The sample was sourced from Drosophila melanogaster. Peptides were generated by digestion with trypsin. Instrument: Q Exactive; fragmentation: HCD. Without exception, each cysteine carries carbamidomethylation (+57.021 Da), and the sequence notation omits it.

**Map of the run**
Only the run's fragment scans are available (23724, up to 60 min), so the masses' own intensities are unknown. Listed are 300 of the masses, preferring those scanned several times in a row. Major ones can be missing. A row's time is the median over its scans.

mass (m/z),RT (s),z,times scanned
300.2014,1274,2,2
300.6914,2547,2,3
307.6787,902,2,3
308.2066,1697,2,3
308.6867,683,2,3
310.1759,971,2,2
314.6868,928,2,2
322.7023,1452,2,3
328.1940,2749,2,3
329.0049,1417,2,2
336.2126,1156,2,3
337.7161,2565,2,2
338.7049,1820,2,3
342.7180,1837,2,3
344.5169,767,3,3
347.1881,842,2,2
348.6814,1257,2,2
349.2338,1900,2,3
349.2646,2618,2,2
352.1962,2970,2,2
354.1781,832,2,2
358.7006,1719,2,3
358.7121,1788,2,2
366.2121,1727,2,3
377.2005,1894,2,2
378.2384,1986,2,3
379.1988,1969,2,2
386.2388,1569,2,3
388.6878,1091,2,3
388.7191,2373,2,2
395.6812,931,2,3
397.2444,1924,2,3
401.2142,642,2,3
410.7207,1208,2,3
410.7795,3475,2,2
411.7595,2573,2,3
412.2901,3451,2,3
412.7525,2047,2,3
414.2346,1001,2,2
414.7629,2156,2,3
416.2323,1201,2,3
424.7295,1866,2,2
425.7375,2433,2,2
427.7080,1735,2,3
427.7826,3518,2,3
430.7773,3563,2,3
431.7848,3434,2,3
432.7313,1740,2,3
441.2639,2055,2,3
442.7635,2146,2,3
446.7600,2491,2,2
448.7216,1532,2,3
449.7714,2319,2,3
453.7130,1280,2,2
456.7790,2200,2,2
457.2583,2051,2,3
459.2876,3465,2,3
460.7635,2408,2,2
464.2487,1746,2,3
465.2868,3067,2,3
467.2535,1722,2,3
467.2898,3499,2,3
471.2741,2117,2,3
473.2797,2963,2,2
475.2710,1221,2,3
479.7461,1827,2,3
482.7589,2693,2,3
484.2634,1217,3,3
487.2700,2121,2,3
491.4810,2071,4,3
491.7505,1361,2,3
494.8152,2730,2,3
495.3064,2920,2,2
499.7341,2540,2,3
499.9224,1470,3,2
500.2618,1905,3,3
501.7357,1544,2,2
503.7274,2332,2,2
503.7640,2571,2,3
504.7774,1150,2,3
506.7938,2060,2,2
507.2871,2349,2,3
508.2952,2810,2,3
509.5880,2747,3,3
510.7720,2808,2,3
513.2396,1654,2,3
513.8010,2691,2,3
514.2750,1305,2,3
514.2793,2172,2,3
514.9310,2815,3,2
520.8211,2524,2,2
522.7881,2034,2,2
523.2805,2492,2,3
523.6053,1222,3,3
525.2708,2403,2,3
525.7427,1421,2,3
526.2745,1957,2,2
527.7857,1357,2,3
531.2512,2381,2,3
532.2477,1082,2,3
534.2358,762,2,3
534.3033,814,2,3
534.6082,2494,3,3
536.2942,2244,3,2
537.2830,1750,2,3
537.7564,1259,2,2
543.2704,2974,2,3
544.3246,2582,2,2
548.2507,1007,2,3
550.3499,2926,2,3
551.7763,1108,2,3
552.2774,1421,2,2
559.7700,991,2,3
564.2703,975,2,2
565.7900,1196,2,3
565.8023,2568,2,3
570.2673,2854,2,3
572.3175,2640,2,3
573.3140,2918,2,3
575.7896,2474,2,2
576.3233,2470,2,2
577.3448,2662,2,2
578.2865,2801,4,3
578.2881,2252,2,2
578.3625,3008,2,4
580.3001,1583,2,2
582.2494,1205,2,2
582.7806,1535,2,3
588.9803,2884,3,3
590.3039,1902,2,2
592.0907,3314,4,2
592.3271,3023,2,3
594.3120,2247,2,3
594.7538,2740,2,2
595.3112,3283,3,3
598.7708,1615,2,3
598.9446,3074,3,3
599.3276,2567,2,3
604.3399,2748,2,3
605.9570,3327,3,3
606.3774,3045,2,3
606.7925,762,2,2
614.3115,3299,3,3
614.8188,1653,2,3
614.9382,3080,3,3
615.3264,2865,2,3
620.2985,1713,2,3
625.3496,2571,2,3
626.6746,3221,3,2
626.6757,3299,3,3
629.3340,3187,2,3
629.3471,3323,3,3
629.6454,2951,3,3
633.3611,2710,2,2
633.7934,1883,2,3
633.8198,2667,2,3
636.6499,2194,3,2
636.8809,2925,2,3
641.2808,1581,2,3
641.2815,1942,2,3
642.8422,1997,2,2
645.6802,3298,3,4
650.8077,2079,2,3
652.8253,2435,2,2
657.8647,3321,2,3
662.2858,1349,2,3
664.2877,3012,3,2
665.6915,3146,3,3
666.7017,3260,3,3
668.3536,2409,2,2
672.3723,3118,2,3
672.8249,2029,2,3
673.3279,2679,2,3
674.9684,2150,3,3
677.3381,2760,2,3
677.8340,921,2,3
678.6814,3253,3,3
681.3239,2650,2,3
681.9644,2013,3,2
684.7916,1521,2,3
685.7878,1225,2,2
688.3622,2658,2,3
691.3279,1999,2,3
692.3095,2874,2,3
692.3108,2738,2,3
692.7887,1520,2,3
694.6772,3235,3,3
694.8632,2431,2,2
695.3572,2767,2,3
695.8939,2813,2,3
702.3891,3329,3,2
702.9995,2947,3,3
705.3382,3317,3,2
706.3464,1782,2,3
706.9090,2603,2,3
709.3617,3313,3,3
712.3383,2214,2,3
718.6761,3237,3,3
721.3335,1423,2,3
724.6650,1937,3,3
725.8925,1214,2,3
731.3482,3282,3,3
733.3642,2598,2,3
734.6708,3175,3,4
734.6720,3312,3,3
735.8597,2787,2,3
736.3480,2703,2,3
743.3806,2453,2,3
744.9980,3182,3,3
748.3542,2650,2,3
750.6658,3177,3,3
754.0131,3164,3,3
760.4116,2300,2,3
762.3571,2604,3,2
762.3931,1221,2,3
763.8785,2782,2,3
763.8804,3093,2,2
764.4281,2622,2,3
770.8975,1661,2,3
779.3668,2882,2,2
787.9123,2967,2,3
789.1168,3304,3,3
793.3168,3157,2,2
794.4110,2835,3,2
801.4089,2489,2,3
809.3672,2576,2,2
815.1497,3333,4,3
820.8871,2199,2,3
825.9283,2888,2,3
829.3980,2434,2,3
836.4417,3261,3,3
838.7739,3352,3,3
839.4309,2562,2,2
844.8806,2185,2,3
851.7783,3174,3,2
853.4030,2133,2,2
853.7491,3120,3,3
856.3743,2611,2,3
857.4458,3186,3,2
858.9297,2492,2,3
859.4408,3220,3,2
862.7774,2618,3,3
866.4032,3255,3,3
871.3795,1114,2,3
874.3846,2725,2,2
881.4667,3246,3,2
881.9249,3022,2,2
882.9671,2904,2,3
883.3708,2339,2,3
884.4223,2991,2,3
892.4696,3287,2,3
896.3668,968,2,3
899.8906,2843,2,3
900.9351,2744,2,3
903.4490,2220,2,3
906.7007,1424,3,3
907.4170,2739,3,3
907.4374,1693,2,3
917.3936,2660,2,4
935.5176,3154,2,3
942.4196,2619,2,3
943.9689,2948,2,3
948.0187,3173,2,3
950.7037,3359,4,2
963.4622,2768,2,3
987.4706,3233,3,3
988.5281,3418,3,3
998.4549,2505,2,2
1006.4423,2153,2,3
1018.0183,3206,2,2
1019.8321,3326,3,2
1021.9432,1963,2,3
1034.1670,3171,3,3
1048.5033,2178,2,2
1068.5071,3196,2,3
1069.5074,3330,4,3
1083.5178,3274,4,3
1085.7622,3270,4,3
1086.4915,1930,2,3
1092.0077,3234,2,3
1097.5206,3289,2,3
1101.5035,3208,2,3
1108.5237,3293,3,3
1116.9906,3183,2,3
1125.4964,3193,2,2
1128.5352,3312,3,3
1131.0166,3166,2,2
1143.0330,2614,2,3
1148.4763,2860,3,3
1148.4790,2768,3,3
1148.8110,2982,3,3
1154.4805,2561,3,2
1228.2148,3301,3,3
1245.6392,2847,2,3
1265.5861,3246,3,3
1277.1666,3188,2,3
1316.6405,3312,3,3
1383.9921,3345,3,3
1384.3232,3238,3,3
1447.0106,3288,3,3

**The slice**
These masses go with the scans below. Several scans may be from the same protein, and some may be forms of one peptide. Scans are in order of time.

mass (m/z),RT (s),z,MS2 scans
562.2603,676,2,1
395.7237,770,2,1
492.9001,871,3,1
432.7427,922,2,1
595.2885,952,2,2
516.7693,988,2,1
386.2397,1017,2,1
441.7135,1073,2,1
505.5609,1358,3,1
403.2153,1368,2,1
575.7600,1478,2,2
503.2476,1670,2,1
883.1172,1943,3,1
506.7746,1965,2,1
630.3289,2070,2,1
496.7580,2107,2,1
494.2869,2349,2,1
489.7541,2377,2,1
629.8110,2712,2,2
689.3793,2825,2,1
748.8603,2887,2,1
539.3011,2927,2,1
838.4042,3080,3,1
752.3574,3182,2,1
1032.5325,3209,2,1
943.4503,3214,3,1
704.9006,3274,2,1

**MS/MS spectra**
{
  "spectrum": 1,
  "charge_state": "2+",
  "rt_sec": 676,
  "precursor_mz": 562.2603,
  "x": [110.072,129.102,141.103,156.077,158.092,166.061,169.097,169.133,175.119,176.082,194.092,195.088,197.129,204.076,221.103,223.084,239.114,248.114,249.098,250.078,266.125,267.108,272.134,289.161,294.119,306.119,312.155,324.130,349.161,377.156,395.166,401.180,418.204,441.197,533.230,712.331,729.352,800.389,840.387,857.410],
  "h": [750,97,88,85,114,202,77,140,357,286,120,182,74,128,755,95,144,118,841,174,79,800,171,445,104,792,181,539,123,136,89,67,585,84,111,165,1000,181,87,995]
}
Peptide matches:
1) EHGAPVDENR [99%]
Fragment ions: 729.352 y6; 857.410 y8; 249.098 b2-H2O; 267.108 b2; 306.119 b3-H2O; 110.072 imm H; 418.204 y3; 324.130 b3; 289.161 y2; 175.119 y1; 195.088 HG internal; 312.155 PVD internal; 800.389 y7; 272.134 y2-NH3; 712.331 y6-NH3; 239.114 a2; 169.133 PV-CO internal; 377.156 b4-H2O; 158.092 y1-NH3; 533.230 y4; 395.166 b4; 141.103 AP-CO internal; 840.387 y8-NH3; 441.197 PVDE internal; 266.125 HGA internal; 169.097 AP internal; 197.129 PV internal; 401.180 y3-NH3

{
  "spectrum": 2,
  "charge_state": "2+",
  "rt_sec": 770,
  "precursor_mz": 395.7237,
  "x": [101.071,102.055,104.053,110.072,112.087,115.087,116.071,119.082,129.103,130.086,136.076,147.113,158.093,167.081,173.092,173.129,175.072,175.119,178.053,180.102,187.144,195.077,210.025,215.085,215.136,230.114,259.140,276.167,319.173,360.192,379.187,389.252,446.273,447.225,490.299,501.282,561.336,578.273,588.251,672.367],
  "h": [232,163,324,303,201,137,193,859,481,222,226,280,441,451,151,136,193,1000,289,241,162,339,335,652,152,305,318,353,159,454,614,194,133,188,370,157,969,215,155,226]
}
Peptide matches:
1) TQATITR [99%]
Fragment ions: 175.119 y1; 561.336 y5; 158.093 y1-NH3; 490.299 y4; 276.167 y2; 259.140 y2-NH3; 230.114 b2; 101.071 imm Q; 672.367 y6-NH3; 112.087 imm R-NH3; 389.252 y3

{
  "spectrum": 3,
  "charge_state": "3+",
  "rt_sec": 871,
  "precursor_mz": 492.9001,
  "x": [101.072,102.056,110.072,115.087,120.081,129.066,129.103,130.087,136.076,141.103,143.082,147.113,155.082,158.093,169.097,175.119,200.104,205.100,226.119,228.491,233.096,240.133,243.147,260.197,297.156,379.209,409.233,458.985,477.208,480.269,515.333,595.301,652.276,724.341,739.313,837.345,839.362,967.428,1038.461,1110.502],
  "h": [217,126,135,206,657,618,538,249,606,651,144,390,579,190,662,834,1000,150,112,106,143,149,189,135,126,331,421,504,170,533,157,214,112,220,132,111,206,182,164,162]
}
Peptide matches:
1) AGAAPAAGADEDAPHR [99%]
Fragment ions: 200.104 b3; 175.119 y1; 129.066 b2; 480.269 y4; 409.233 y3; 724.341 y6; 101.072 a2; 595.301 y5; 839.362 y7; 158.093 y1-NH3; 967.428 y9; 1038.461 y10; 240.133 AAP internal; 110.072 imm H; 297.156 GAAP internal; 102.056 imm E

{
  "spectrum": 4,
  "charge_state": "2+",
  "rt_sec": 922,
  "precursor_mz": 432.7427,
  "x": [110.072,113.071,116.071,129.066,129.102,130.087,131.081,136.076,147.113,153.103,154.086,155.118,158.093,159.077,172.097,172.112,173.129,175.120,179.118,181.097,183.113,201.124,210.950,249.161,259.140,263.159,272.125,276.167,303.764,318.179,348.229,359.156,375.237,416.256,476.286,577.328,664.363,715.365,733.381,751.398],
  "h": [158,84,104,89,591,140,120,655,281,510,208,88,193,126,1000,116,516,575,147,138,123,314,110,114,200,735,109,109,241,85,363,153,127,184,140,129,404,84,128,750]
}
Peptide matches:
1) ISSTTVTR [99%]
Fragment ions: 751.398 y7; 175.120 y1; 173.129 a2; 664.363 y6; 201.124 b2; 259.140 y2-NH3; 158.093 y1-NH3; 476.286 y4; 577.328 y5; 733.381 y7-H2O; 375.237 y3; 183.113 b2-H2O; 276.167 y2

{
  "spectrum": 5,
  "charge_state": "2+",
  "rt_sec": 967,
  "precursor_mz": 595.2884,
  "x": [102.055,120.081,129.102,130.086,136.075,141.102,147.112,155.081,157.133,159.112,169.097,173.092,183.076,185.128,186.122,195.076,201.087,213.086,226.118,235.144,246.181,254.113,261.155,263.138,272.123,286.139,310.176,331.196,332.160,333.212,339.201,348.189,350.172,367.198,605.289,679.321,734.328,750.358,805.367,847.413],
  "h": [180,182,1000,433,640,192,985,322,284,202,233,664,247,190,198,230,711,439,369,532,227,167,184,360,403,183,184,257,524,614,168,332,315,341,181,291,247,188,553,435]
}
Peptide matches:
1) EAALAEEQSNK [99%]
Fragment ions: 129.102 y1-H2O; 147.112 y1; 201.087 b2; 173.092 a2; 805.367 y7; 130.086 y1-NH3; 272.123 b3; 367.198 b4-H2O; 348.189 y3; 734.328 y6; 183.076 b2-H2O; 261.155 y2; 605.289 y5; 102.055 a1; 254.113 b3-H2O

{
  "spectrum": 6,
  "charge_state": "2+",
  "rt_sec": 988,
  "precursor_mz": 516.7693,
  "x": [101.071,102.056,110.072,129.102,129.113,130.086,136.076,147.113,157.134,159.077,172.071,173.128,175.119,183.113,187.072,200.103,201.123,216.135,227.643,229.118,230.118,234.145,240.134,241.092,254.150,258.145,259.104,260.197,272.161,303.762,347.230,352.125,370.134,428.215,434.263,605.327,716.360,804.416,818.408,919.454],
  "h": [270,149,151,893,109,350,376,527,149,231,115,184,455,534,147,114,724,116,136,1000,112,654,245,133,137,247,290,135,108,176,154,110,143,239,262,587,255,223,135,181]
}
Peptide matches:
1) LDAQGNSISK [99%]
Fragment ions: 229.118 b2; 129.102 y1-H2O; 201.123 a2; 234.145 y2; 605.327 y6; 147.113 y1; 130.086 y1-NH3; 259.104 GNS internal; 101.071 imm Q; 434.263 y4; 716.360 y7-NH3; 428.215 b4; 159.077 DA-CO internal; 804.416 y8; 919.454 y9; 347.230 y3; 187.072 DA internal; 241.092 GNS-H2O internal; 216.135 y2-H2O; 172.071 GN internal; 200.103 AQ internal; 272.161 a3

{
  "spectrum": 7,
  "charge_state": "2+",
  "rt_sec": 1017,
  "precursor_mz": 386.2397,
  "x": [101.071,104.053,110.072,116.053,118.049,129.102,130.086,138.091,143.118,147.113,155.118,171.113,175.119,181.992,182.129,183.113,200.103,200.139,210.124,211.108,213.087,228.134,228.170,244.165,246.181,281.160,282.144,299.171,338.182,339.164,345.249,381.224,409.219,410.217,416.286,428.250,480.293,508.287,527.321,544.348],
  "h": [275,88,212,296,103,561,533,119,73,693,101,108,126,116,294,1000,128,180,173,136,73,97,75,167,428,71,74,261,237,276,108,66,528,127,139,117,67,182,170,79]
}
Peptide matches:
1) QVQAVVK [99%]
Fragment ions: 147.113 y1; 129.102 y1-H2O; 130.086 y1-NH3; 409.219 b4-H2O; 246.181 y2; 339.164 b3-NH3; 101.071 a1; 299.171 VQA internal; 338.182 b3-H2O; 508.287 b5-H2O; 200.139 a2; 210.124 b2-H2O; 527.321 y5-NH3; 416.286 y4; 211.108 b2-NH3; 200.103 QA internal; 345.249 y3; 171.113 AV internal; 228.134 b2; 544.348 y5; 228.170 y2-H2O; 143.118 AV-CO internal

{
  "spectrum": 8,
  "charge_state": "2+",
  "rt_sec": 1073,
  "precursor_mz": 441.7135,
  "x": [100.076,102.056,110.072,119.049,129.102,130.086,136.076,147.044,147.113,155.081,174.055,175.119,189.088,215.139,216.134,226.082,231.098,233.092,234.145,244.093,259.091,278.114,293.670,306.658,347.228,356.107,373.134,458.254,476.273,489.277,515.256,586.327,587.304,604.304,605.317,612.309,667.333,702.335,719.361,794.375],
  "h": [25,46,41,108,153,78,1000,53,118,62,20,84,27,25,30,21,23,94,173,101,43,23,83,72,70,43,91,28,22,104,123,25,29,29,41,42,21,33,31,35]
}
Peptide matches:
1) YNEELSK [99%]
Fragment ions: 136.076 imm Y; 234.145 y2; 129.102 y1-H2O; 147.113 y1; 244.093 NE internal; 373.134 NEE internal; 130.086 y1-NH3; 347.228 y3; 102.056 imm E; 259.091 EE internal; 605.317 y5; 702.335 y6-NH3; 719.361 y6; 216.134 y2-H2O; 587.304 y5-H2O; 458.254 y4-H2O; 231.098 EE-CO internal; 278.114 b2; 476.273 y4; 226.082 NE-H2O internal

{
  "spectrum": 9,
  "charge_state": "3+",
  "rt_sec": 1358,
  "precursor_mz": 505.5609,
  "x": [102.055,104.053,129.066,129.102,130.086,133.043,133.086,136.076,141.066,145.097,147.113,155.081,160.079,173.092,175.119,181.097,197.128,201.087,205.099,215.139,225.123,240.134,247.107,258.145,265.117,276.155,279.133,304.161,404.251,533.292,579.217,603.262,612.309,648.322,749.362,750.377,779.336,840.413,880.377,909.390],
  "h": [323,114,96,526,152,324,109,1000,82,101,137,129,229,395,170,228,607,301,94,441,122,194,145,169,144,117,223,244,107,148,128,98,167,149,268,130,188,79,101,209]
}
Peptide matches:
1) ELAEYCTDEKEK [99%]
Fragment ions: 136.076 imm Y; 129.102 y1-H2O; 215.139 a2; 133.043 imm C(cam); 102.055 a1; 749.362 y6; 909.390 y7; 258.145 y2-H2O; 130.086 y1-NH3; 648.322 y5; 533.292 y4; 147.113 y1; 225.123 b2-H2O; 276.155 y2; 404.251 y3

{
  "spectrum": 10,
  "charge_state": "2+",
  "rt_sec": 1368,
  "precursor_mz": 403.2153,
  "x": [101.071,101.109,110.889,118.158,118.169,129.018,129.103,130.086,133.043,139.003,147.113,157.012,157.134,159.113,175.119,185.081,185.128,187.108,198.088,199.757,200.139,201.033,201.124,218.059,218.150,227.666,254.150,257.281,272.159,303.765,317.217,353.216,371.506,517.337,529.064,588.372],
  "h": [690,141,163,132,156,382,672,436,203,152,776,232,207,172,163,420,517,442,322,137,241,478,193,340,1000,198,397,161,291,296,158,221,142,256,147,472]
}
Peptide matches:
1) GCALSVAK [99%]
Fragment ions: 218.150 y2; 147.113 y1; 129.103 y1-H2O; 588.372 y6; 130.086 y1-NH3; 254.150 ALS-H2O internal; 218.059 b2; 272.159 ALS internal; 517.337 y5; 200.139 y2-H2O; 133.043 imm C(cam); 201.124 y2-NH3; 317.217 y3; 101.109 imm K

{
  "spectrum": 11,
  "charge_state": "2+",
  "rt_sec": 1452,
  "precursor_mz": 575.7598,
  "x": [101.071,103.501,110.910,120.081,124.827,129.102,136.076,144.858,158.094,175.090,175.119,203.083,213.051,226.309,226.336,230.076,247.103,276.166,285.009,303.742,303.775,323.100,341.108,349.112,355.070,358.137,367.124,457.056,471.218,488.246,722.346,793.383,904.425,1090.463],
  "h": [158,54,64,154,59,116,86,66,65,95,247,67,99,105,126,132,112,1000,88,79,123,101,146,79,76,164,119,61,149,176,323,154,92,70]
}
Peptide matches:
1) DNQAFSPDTR [99%]
Fragment ions: 276.166 y2; 722.346 y6; 175.119 y1; 488.246 y4; 358.137 b3; 101.071 imm Q; 793.383 y7; 120.081 imm F; 471.218 y4-NH3; 341.108 b3-NH3; 230.076 b2; 213.051 b2-NH3; 158.094 y1-NH3

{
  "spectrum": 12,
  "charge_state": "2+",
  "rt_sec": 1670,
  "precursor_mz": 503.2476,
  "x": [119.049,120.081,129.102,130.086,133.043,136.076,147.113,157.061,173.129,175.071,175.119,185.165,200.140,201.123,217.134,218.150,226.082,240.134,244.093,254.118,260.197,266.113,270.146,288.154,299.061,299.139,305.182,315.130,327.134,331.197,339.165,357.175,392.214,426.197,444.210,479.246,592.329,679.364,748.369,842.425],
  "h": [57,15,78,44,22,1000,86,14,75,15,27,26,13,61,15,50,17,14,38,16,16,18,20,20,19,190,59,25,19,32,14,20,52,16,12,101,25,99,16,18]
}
Peptide matches:
1) YYSISSSAK [99%]
Fragment ions: 136.076 imm Y; 299.139 a2; 479.246 y5; 679.364 y7; 147.113 y1; 129.102 y1-H2O; 201.123 y2-NH3; 305.182 y3; 392.214 y4; 218.150 y2; 130.086 y1-NH3; 592.329 y6; 288.154 y3-NH3; 327.134 b2; 842.425 y8; 175.071 SS internal; 157.061 SS-H2O internal; 200.140 y2-H2O

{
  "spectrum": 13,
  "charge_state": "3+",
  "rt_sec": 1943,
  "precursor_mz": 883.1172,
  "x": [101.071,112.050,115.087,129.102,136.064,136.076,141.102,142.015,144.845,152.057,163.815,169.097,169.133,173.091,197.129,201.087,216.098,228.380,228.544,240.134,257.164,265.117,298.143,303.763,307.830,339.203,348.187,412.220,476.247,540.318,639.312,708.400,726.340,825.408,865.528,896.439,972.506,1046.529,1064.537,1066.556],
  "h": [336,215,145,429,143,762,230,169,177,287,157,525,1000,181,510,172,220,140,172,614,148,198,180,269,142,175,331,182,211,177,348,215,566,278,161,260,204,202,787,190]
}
Peptide matches:
1) EAPVSQKPAPVYTSQPAAVSYQGGSK [90%]
Fragment ions: 1064.537 y11; 136.076 imm Y; 240.134 PAA internal; 726.340 y7; 129.102 y1-H2O; 639.312 y6; 101.071 imm Q; 348.187 y4; 825.408 y8; 896.439 y9; 476.247 y5; 1046.529 y11-H2O; 412.220 PVSQ internal; 173.091 a2; 298.143 b3; 339.203 PAAV internal; 201.087 b2

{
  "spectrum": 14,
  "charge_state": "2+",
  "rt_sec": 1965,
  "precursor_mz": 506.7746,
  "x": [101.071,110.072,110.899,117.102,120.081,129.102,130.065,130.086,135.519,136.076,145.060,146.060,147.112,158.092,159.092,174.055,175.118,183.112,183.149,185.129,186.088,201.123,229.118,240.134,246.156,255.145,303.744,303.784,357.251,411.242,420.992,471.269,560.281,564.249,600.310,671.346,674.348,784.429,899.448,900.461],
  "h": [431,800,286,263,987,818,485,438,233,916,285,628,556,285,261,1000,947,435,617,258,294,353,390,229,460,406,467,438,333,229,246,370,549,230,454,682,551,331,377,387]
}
Peptide matches:
1) IDLAEAQPR [99%]
Fragment ions: 175.118 y1; 671.346 y6; 600.310 y5; 101.071 imm Q; 255.145 y2-NH3; 229.118 b2; 471.269 y4; 201.123 a2; 784.429 y7; 158.092 y1-NH3

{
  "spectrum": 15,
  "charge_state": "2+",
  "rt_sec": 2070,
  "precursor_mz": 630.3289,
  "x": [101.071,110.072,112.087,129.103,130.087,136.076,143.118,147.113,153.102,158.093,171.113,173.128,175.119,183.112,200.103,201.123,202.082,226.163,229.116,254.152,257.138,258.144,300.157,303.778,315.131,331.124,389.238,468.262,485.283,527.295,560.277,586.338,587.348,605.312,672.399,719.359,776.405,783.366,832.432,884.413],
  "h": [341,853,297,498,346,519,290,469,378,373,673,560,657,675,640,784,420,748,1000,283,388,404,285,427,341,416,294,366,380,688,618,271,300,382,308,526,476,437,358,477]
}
Peptide matches:
1) IDAQINSELEK [99%]
Fragment ions: 229.116 b2; 201.123 a2; 719.359 y6; 129.103 y1-H2O; 147.113 y1; 331.124 NSE internal; 258.144 y2-H2O; 605.312 y5; 832.432 y7; 130.087 y1-NH3; 315.131 DAQ internal; 101.071 imm Q; 389.238 y3; 300.157 b3

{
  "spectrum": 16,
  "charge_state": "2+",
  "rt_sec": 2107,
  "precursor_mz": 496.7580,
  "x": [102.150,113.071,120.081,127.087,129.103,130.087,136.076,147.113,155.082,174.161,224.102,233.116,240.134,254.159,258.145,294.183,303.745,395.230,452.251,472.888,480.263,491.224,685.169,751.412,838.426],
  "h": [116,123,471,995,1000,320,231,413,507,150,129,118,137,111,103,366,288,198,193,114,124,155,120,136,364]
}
Peptide matches:
1) GPSGLEGTFK [99%]
Fragment ions: 129.103 y1-H2O; 127.087 a2; 155.082 b2; 120.081 imm F; 147.113 y1; 294.183 y2; 838.426 y8; 130.087 y1-NH3; 395.230 y3; 452.251 y4; 240.134 SGL-H2O internal; 224.102 b3-H2O; 258.145 SGL internal

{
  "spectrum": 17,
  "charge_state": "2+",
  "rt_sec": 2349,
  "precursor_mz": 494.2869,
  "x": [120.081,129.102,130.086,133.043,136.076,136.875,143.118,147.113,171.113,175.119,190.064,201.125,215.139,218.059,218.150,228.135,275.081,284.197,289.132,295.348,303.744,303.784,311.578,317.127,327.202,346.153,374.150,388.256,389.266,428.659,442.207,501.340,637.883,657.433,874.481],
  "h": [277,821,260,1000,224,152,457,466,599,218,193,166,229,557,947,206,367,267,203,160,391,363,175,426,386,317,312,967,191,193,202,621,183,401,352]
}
Peptide matches:
1) IGCGVIGIAK [99%]
Fragment ions: 133.043 imm C(cam); 388.256 y4; 218.150 y2; 129.102 y1-H2O; 501.340 y5; 171.113 b2; 147.113 y1; 143.118 a2; 317.127 CGV internal; 657.433 y7; 327.202 GVIG internal; 275.081 GCG internal; 874.481 y9; 374.150 GCGV internal; 284.197 IGI internal; 130.086 y1-NH3; 201.125 y2-NH3

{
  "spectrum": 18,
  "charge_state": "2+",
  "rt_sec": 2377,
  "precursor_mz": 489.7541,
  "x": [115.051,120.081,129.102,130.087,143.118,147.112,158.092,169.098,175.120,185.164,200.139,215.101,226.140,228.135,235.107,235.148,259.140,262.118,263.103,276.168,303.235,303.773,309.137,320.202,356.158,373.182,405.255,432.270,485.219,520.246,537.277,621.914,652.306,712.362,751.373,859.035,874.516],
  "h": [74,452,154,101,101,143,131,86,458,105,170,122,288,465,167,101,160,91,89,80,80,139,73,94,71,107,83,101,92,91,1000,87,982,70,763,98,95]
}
Peptide matches:
1) GGIVDFNTR [99%]
Fragment ions: 537.277 y4; 652.306 y5; 751.373 y6; 228.135 b3; 175.120 y1; 120.081 imm F; 200.139 a3; 235.107 DF-CO internal; 259.140 y2-NH3; 158.092 y1-NH3; 215.101 VD internal; 373.182 y3-NH3; 262.118 FN internal; 263.103 DF internal; 276.168 y2; 115.051 b2

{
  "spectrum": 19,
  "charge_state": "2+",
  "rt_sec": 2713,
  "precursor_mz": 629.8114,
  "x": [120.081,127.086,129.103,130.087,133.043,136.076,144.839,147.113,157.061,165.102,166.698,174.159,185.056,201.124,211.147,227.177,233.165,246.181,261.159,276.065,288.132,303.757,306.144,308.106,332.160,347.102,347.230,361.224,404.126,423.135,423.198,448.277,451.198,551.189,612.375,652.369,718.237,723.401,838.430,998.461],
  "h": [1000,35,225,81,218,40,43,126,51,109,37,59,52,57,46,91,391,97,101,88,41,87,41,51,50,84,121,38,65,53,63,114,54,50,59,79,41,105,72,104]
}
Peptide matches:
1) IFCDAGFTTVK [99%]
Fragment ions: 120.081 imm F; 233.165 a2; 129.103 y1-H2O; 133.043 imm C(cam); 147.113 y1; 347.230 y3; 448.277 y4; 723.401 y7; 998.461 y9; 261.159 b2; 246.181 y2; 276.065 CD internal; 347.102 CDA internal; 130.087 y1-NH3; 652.369 y6; 838.430 y8; 404.126 CDAG internal; 201.124 TV internal; 423.135 FCD internal; 308.106 FC internal; 288.132 GFT-H2O internal; 306.144 GFT internal

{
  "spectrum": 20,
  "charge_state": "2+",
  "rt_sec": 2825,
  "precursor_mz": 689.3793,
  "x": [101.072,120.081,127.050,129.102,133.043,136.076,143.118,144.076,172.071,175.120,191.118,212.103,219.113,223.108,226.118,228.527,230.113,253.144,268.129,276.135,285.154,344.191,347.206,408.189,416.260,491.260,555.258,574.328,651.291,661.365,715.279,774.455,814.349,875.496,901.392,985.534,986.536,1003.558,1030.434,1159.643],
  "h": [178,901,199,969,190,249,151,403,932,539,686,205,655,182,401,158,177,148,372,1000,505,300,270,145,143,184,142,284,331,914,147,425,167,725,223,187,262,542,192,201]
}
Peptide matches:
1) AFGVQTISGTGALR [99%]
Fragment ions: 276.135 b3; 661.365 y7; 120.081 imm F; 875.496 y9; 191.118 a2; 219.113 b2; 1003.558 y10; 175.120 y1; 285.154 GVQ internal; 774.455 y8; 574.328 y6; 986.536 y10-NH3; 212.103 QT-H2O internal; 1159.643 y12; 985.534 y10-H2O; 101.072 imm Q; 230.113 QT internal; 416.260 y4

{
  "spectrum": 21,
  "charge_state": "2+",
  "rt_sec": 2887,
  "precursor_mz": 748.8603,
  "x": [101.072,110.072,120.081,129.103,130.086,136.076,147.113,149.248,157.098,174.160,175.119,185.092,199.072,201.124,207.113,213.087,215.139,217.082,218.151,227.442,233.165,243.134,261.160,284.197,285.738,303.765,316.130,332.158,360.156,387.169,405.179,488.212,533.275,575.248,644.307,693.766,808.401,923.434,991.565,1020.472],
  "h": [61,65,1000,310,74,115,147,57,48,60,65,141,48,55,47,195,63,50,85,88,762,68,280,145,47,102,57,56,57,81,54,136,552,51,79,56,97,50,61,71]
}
Peptide matches:
1) FLESPDFQPSMAK [99%]
Fragment ions: 120.081 imm F; 233.165 a2; 533.275 y5; 129.103 y1-H2O; 261.160 b2; 213.087 PD internal; 147.113 y1; 185.092 SP internal; 488.212 PDFQ internal; 808.401 y7; 218.151 y2; 387.169 PSMA internal; 644.307 y6-NH3; 130.086 y1-NH3; 1020.472 y9; 243.134 LE internal; 215.139 LE-CO internal; 101.072 imm Q; 360.156 PDF internal; 316.130 PSM internal; 201.124 y2-NH3; 217.082 ES internal; 923.434 y8; 157.098 SP-CO internal; 199.072 ES-H2O internal

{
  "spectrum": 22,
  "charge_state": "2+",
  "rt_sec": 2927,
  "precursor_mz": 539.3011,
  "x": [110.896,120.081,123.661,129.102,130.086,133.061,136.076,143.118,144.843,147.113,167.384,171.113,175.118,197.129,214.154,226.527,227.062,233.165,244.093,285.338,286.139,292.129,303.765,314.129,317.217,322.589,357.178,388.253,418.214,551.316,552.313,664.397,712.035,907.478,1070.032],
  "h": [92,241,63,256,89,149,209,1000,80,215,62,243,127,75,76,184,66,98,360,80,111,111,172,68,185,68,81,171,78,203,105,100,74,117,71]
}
Peptide matches:
1) GLDQIYAGIK [99%]
Fragment ions: 143.118 a2; 244.093 DQ internal; 129.102 y1-H2O; 171.113 b2; 147.113 y1; 136.076 imm Y; 551.316 y5; 317.217 y3; 388.253 y4; 907.478 y8; 292.129 YAG internal; 286.139 b3; 664.397 y6; 130.086 y1-NH3; 357.178 LDQ internal

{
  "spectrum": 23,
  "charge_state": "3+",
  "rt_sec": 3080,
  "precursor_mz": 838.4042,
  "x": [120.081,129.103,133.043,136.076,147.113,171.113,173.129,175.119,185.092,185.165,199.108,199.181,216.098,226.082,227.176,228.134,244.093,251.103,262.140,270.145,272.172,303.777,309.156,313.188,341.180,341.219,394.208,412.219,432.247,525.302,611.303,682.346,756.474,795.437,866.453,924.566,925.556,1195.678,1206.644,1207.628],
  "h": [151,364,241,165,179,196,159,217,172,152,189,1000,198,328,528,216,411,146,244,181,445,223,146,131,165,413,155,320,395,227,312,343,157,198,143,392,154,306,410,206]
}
Peptide matches: no peptide assigned

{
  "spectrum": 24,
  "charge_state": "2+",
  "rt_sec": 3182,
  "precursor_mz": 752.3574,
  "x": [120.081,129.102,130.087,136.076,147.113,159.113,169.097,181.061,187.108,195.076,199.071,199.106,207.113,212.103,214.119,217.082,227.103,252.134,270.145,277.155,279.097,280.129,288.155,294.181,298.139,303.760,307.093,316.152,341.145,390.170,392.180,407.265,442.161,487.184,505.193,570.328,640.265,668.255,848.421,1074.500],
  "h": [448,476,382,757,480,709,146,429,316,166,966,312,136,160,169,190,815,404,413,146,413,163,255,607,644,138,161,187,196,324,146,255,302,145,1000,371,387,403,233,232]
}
Peptide matches:
1) (ac)-SSVNPEYDYLFK [99%]
Fragment ions: 505.193 PEYD internal; 199.071 b2-H2O; 227.103 PE internal; 136.076 imm Y; 159.113 SV-CO internal; 298.139 b3-H2O; 294.181 y2; 147.113 y1; 129.102 y1-H2O; 120.081 imm F; 279.097 YD internal; 668.255 PEYDY internal; 130.087 y1-NH3; 570.328 y4; 187.108 SV internal; 199.106 PE-CO internal; 442.161 YDY internal; 288.155 a3; 407.265 y3; 848.421 y6; 341.145 NPE internal; 217.082 b2; 316.152 b3; 214.119 VN internal; 212.103 NP internal; 169.097 SV-H2O internal; 277.155 y2-NH3; 392.180 DYL internal

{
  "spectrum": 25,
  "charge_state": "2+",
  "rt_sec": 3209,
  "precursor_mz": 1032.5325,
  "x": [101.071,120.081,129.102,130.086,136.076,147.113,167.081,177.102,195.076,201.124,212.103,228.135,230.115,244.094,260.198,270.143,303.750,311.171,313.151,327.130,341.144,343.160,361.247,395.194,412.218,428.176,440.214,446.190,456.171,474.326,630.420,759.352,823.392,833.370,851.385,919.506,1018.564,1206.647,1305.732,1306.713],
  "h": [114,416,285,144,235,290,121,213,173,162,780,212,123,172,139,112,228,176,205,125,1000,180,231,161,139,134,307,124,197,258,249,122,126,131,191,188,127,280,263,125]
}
Peptide matches:
1) GFDPNEVVSTVSSDGVLTLK [90%]
Fragment ions: 341.144 PNE internal; 120.081 imm F; 440.214 PNEV internal; 147.113 y1; 129.102 y1-H2O; 1206.647 y12; 1305.732 y13; 474.326 y4; 630.420 y6; 361.247 y3; 177.102 a2; 456.171 DPNE internal; 919.506 y9; 343.160 NEV internal; 130.086 y1-NH3; 260.198 y2; 1018.564 y10; 327.130 DPN internal

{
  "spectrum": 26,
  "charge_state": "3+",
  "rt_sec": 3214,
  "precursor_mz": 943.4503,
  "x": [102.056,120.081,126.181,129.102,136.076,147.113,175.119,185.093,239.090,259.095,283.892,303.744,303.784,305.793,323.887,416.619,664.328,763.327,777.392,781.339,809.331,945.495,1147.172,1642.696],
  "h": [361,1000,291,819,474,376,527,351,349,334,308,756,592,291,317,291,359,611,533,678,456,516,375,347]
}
Peptide matches: no reliable match

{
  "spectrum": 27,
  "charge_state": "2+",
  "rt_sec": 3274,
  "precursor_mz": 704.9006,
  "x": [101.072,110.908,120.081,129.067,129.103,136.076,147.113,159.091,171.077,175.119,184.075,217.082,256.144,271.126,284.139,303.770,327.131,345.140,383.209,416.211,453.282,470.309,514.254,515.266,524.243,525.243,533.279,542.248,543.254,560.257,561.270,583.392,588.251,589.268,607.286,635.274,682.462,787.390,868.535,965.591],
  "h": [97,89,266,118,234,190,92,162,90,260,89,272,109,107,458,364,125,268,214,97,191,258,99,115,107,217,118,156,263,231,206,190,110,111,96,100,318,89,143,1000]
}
Peptide matches:
1) TDAGVPWVLPVVR [99%]
Fragment ions: 965.591 y8; 284.139 PW internal; 682.462 y6; 217.082 b2; 345.140 b4; 175.119 y1; 470.309 y4; 383.209 VPW internal; 453.282 y4-NH3; 583.392 y5; 159.091 imm W; 868.535 y7; 327.131 b4-H2O; 129.067 AG internal; 256.144 PW-CO internal; 101.072 AG-CO internal

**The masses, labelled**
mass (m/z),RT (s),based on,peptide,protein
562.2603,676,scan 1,EHGAPVDENR,Sod1
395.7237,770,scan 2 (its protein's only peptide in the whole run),TQATITR,mtm (rests on one peptide)
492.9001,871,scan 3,AGAAPAAGADEDAPHR,TyrRS
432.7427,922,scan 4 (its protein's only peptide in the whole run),ISSTTVTR,"Uncharacterized protein, isoform T (M9PDW8) (rests on one peptide)"
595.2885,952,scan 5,EAALAEEQSNK,emb
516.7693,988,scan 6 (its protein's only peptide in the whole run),LDAQGNSISK,sel (rests on one peptide)
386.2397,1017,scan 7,QVQAVVK,eEF1gamma
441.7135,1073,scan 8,YNEELSK,eEF1gamma
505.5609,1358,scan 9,ELAEYCTDEKEK,Cpr
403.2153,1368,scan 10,GCALSVAK,dMEMO
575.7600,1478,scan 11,DNQAFSPDTR,"Uncharacterized protein, isoform B (A0A126GV06)"
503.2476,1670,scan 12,YYSISSSAK,Cpr
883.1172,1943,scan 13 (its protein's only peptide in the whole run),EAPVSQKPAPVYTSQPAAVSYQGGSK,"Uncharacterized protein, isoform M (M9PF57) (rests on one peptide)"
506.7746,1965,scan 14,IDLAEAQPR,TyrRS
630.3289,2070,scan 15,IDAQINSELEK,dMEMO
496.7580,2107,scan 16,GPSGLEGTFK,eIF3l
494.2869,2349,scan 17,IGCGVIGIAK,Sod1
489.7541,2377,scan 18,GGIVDFNTR,Fer2LCH
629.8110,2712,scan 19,IFCDAGFTTVK,Got1
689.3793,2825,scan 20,AFGVQTISGTGALR,Got1
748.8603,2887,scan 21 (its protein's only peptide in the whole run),FLESPDFQPSMAK,wrd (rests on one peptide)
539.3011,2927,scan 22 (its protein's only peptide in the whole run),GLDQIYAGIK,Cpr49Ah (rests on one peptide)
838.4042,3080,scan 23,unlabelled,-
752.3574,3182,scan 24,(ac)-SSVNPEYDYLFK,Rab1
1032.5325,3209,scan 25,GFDPNEVVSTVSSDGVLTLK,Hsp27
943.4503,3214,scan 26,unlabelled,-
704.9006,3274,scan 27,TDAGVPWVLPVVR,Got1

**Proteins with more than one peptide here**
- Scans 1 and 17: 2 peptides of Superoxide dismutase [Cu-Zn] (Sod1, P61851). These scans cover residues 69-78 and 143-152 of its 153 residues.
- Scans 3 and 14: 2 peptides of Tyrosine--tRNA ligase (TyrRS, Q9VV60). These scans cover residues 351-366 and 391-399 of its 525 residues.
- Scans 7 and 8: 2 peptides of Elongation factor 1-gamma (eEF1gamma, Q9NJH0). These scans cover residues 195-201 and 323-329 of its 431 residues.
- Scans 9 and 12: 2 peptides of NADPH--cytochrome P450 reductase (Cpr, Q27597). These scans cover residues 392-403 and 459-467 of its 679 residues.
- Scans 10 and 15: 2 peptides of Protein MEMO1 (dMEMO, Q9VG04). These scans cover residues 83-90 and 101-111 of its 295 residues.
- Scans 19, 20 and 27: 3 peptides of Aspartate aminotransferase, cytoplasmic (Got1, Q8IHB4). These scans cover residues 72-84, 130-143 and 171-181 of its 448 residues.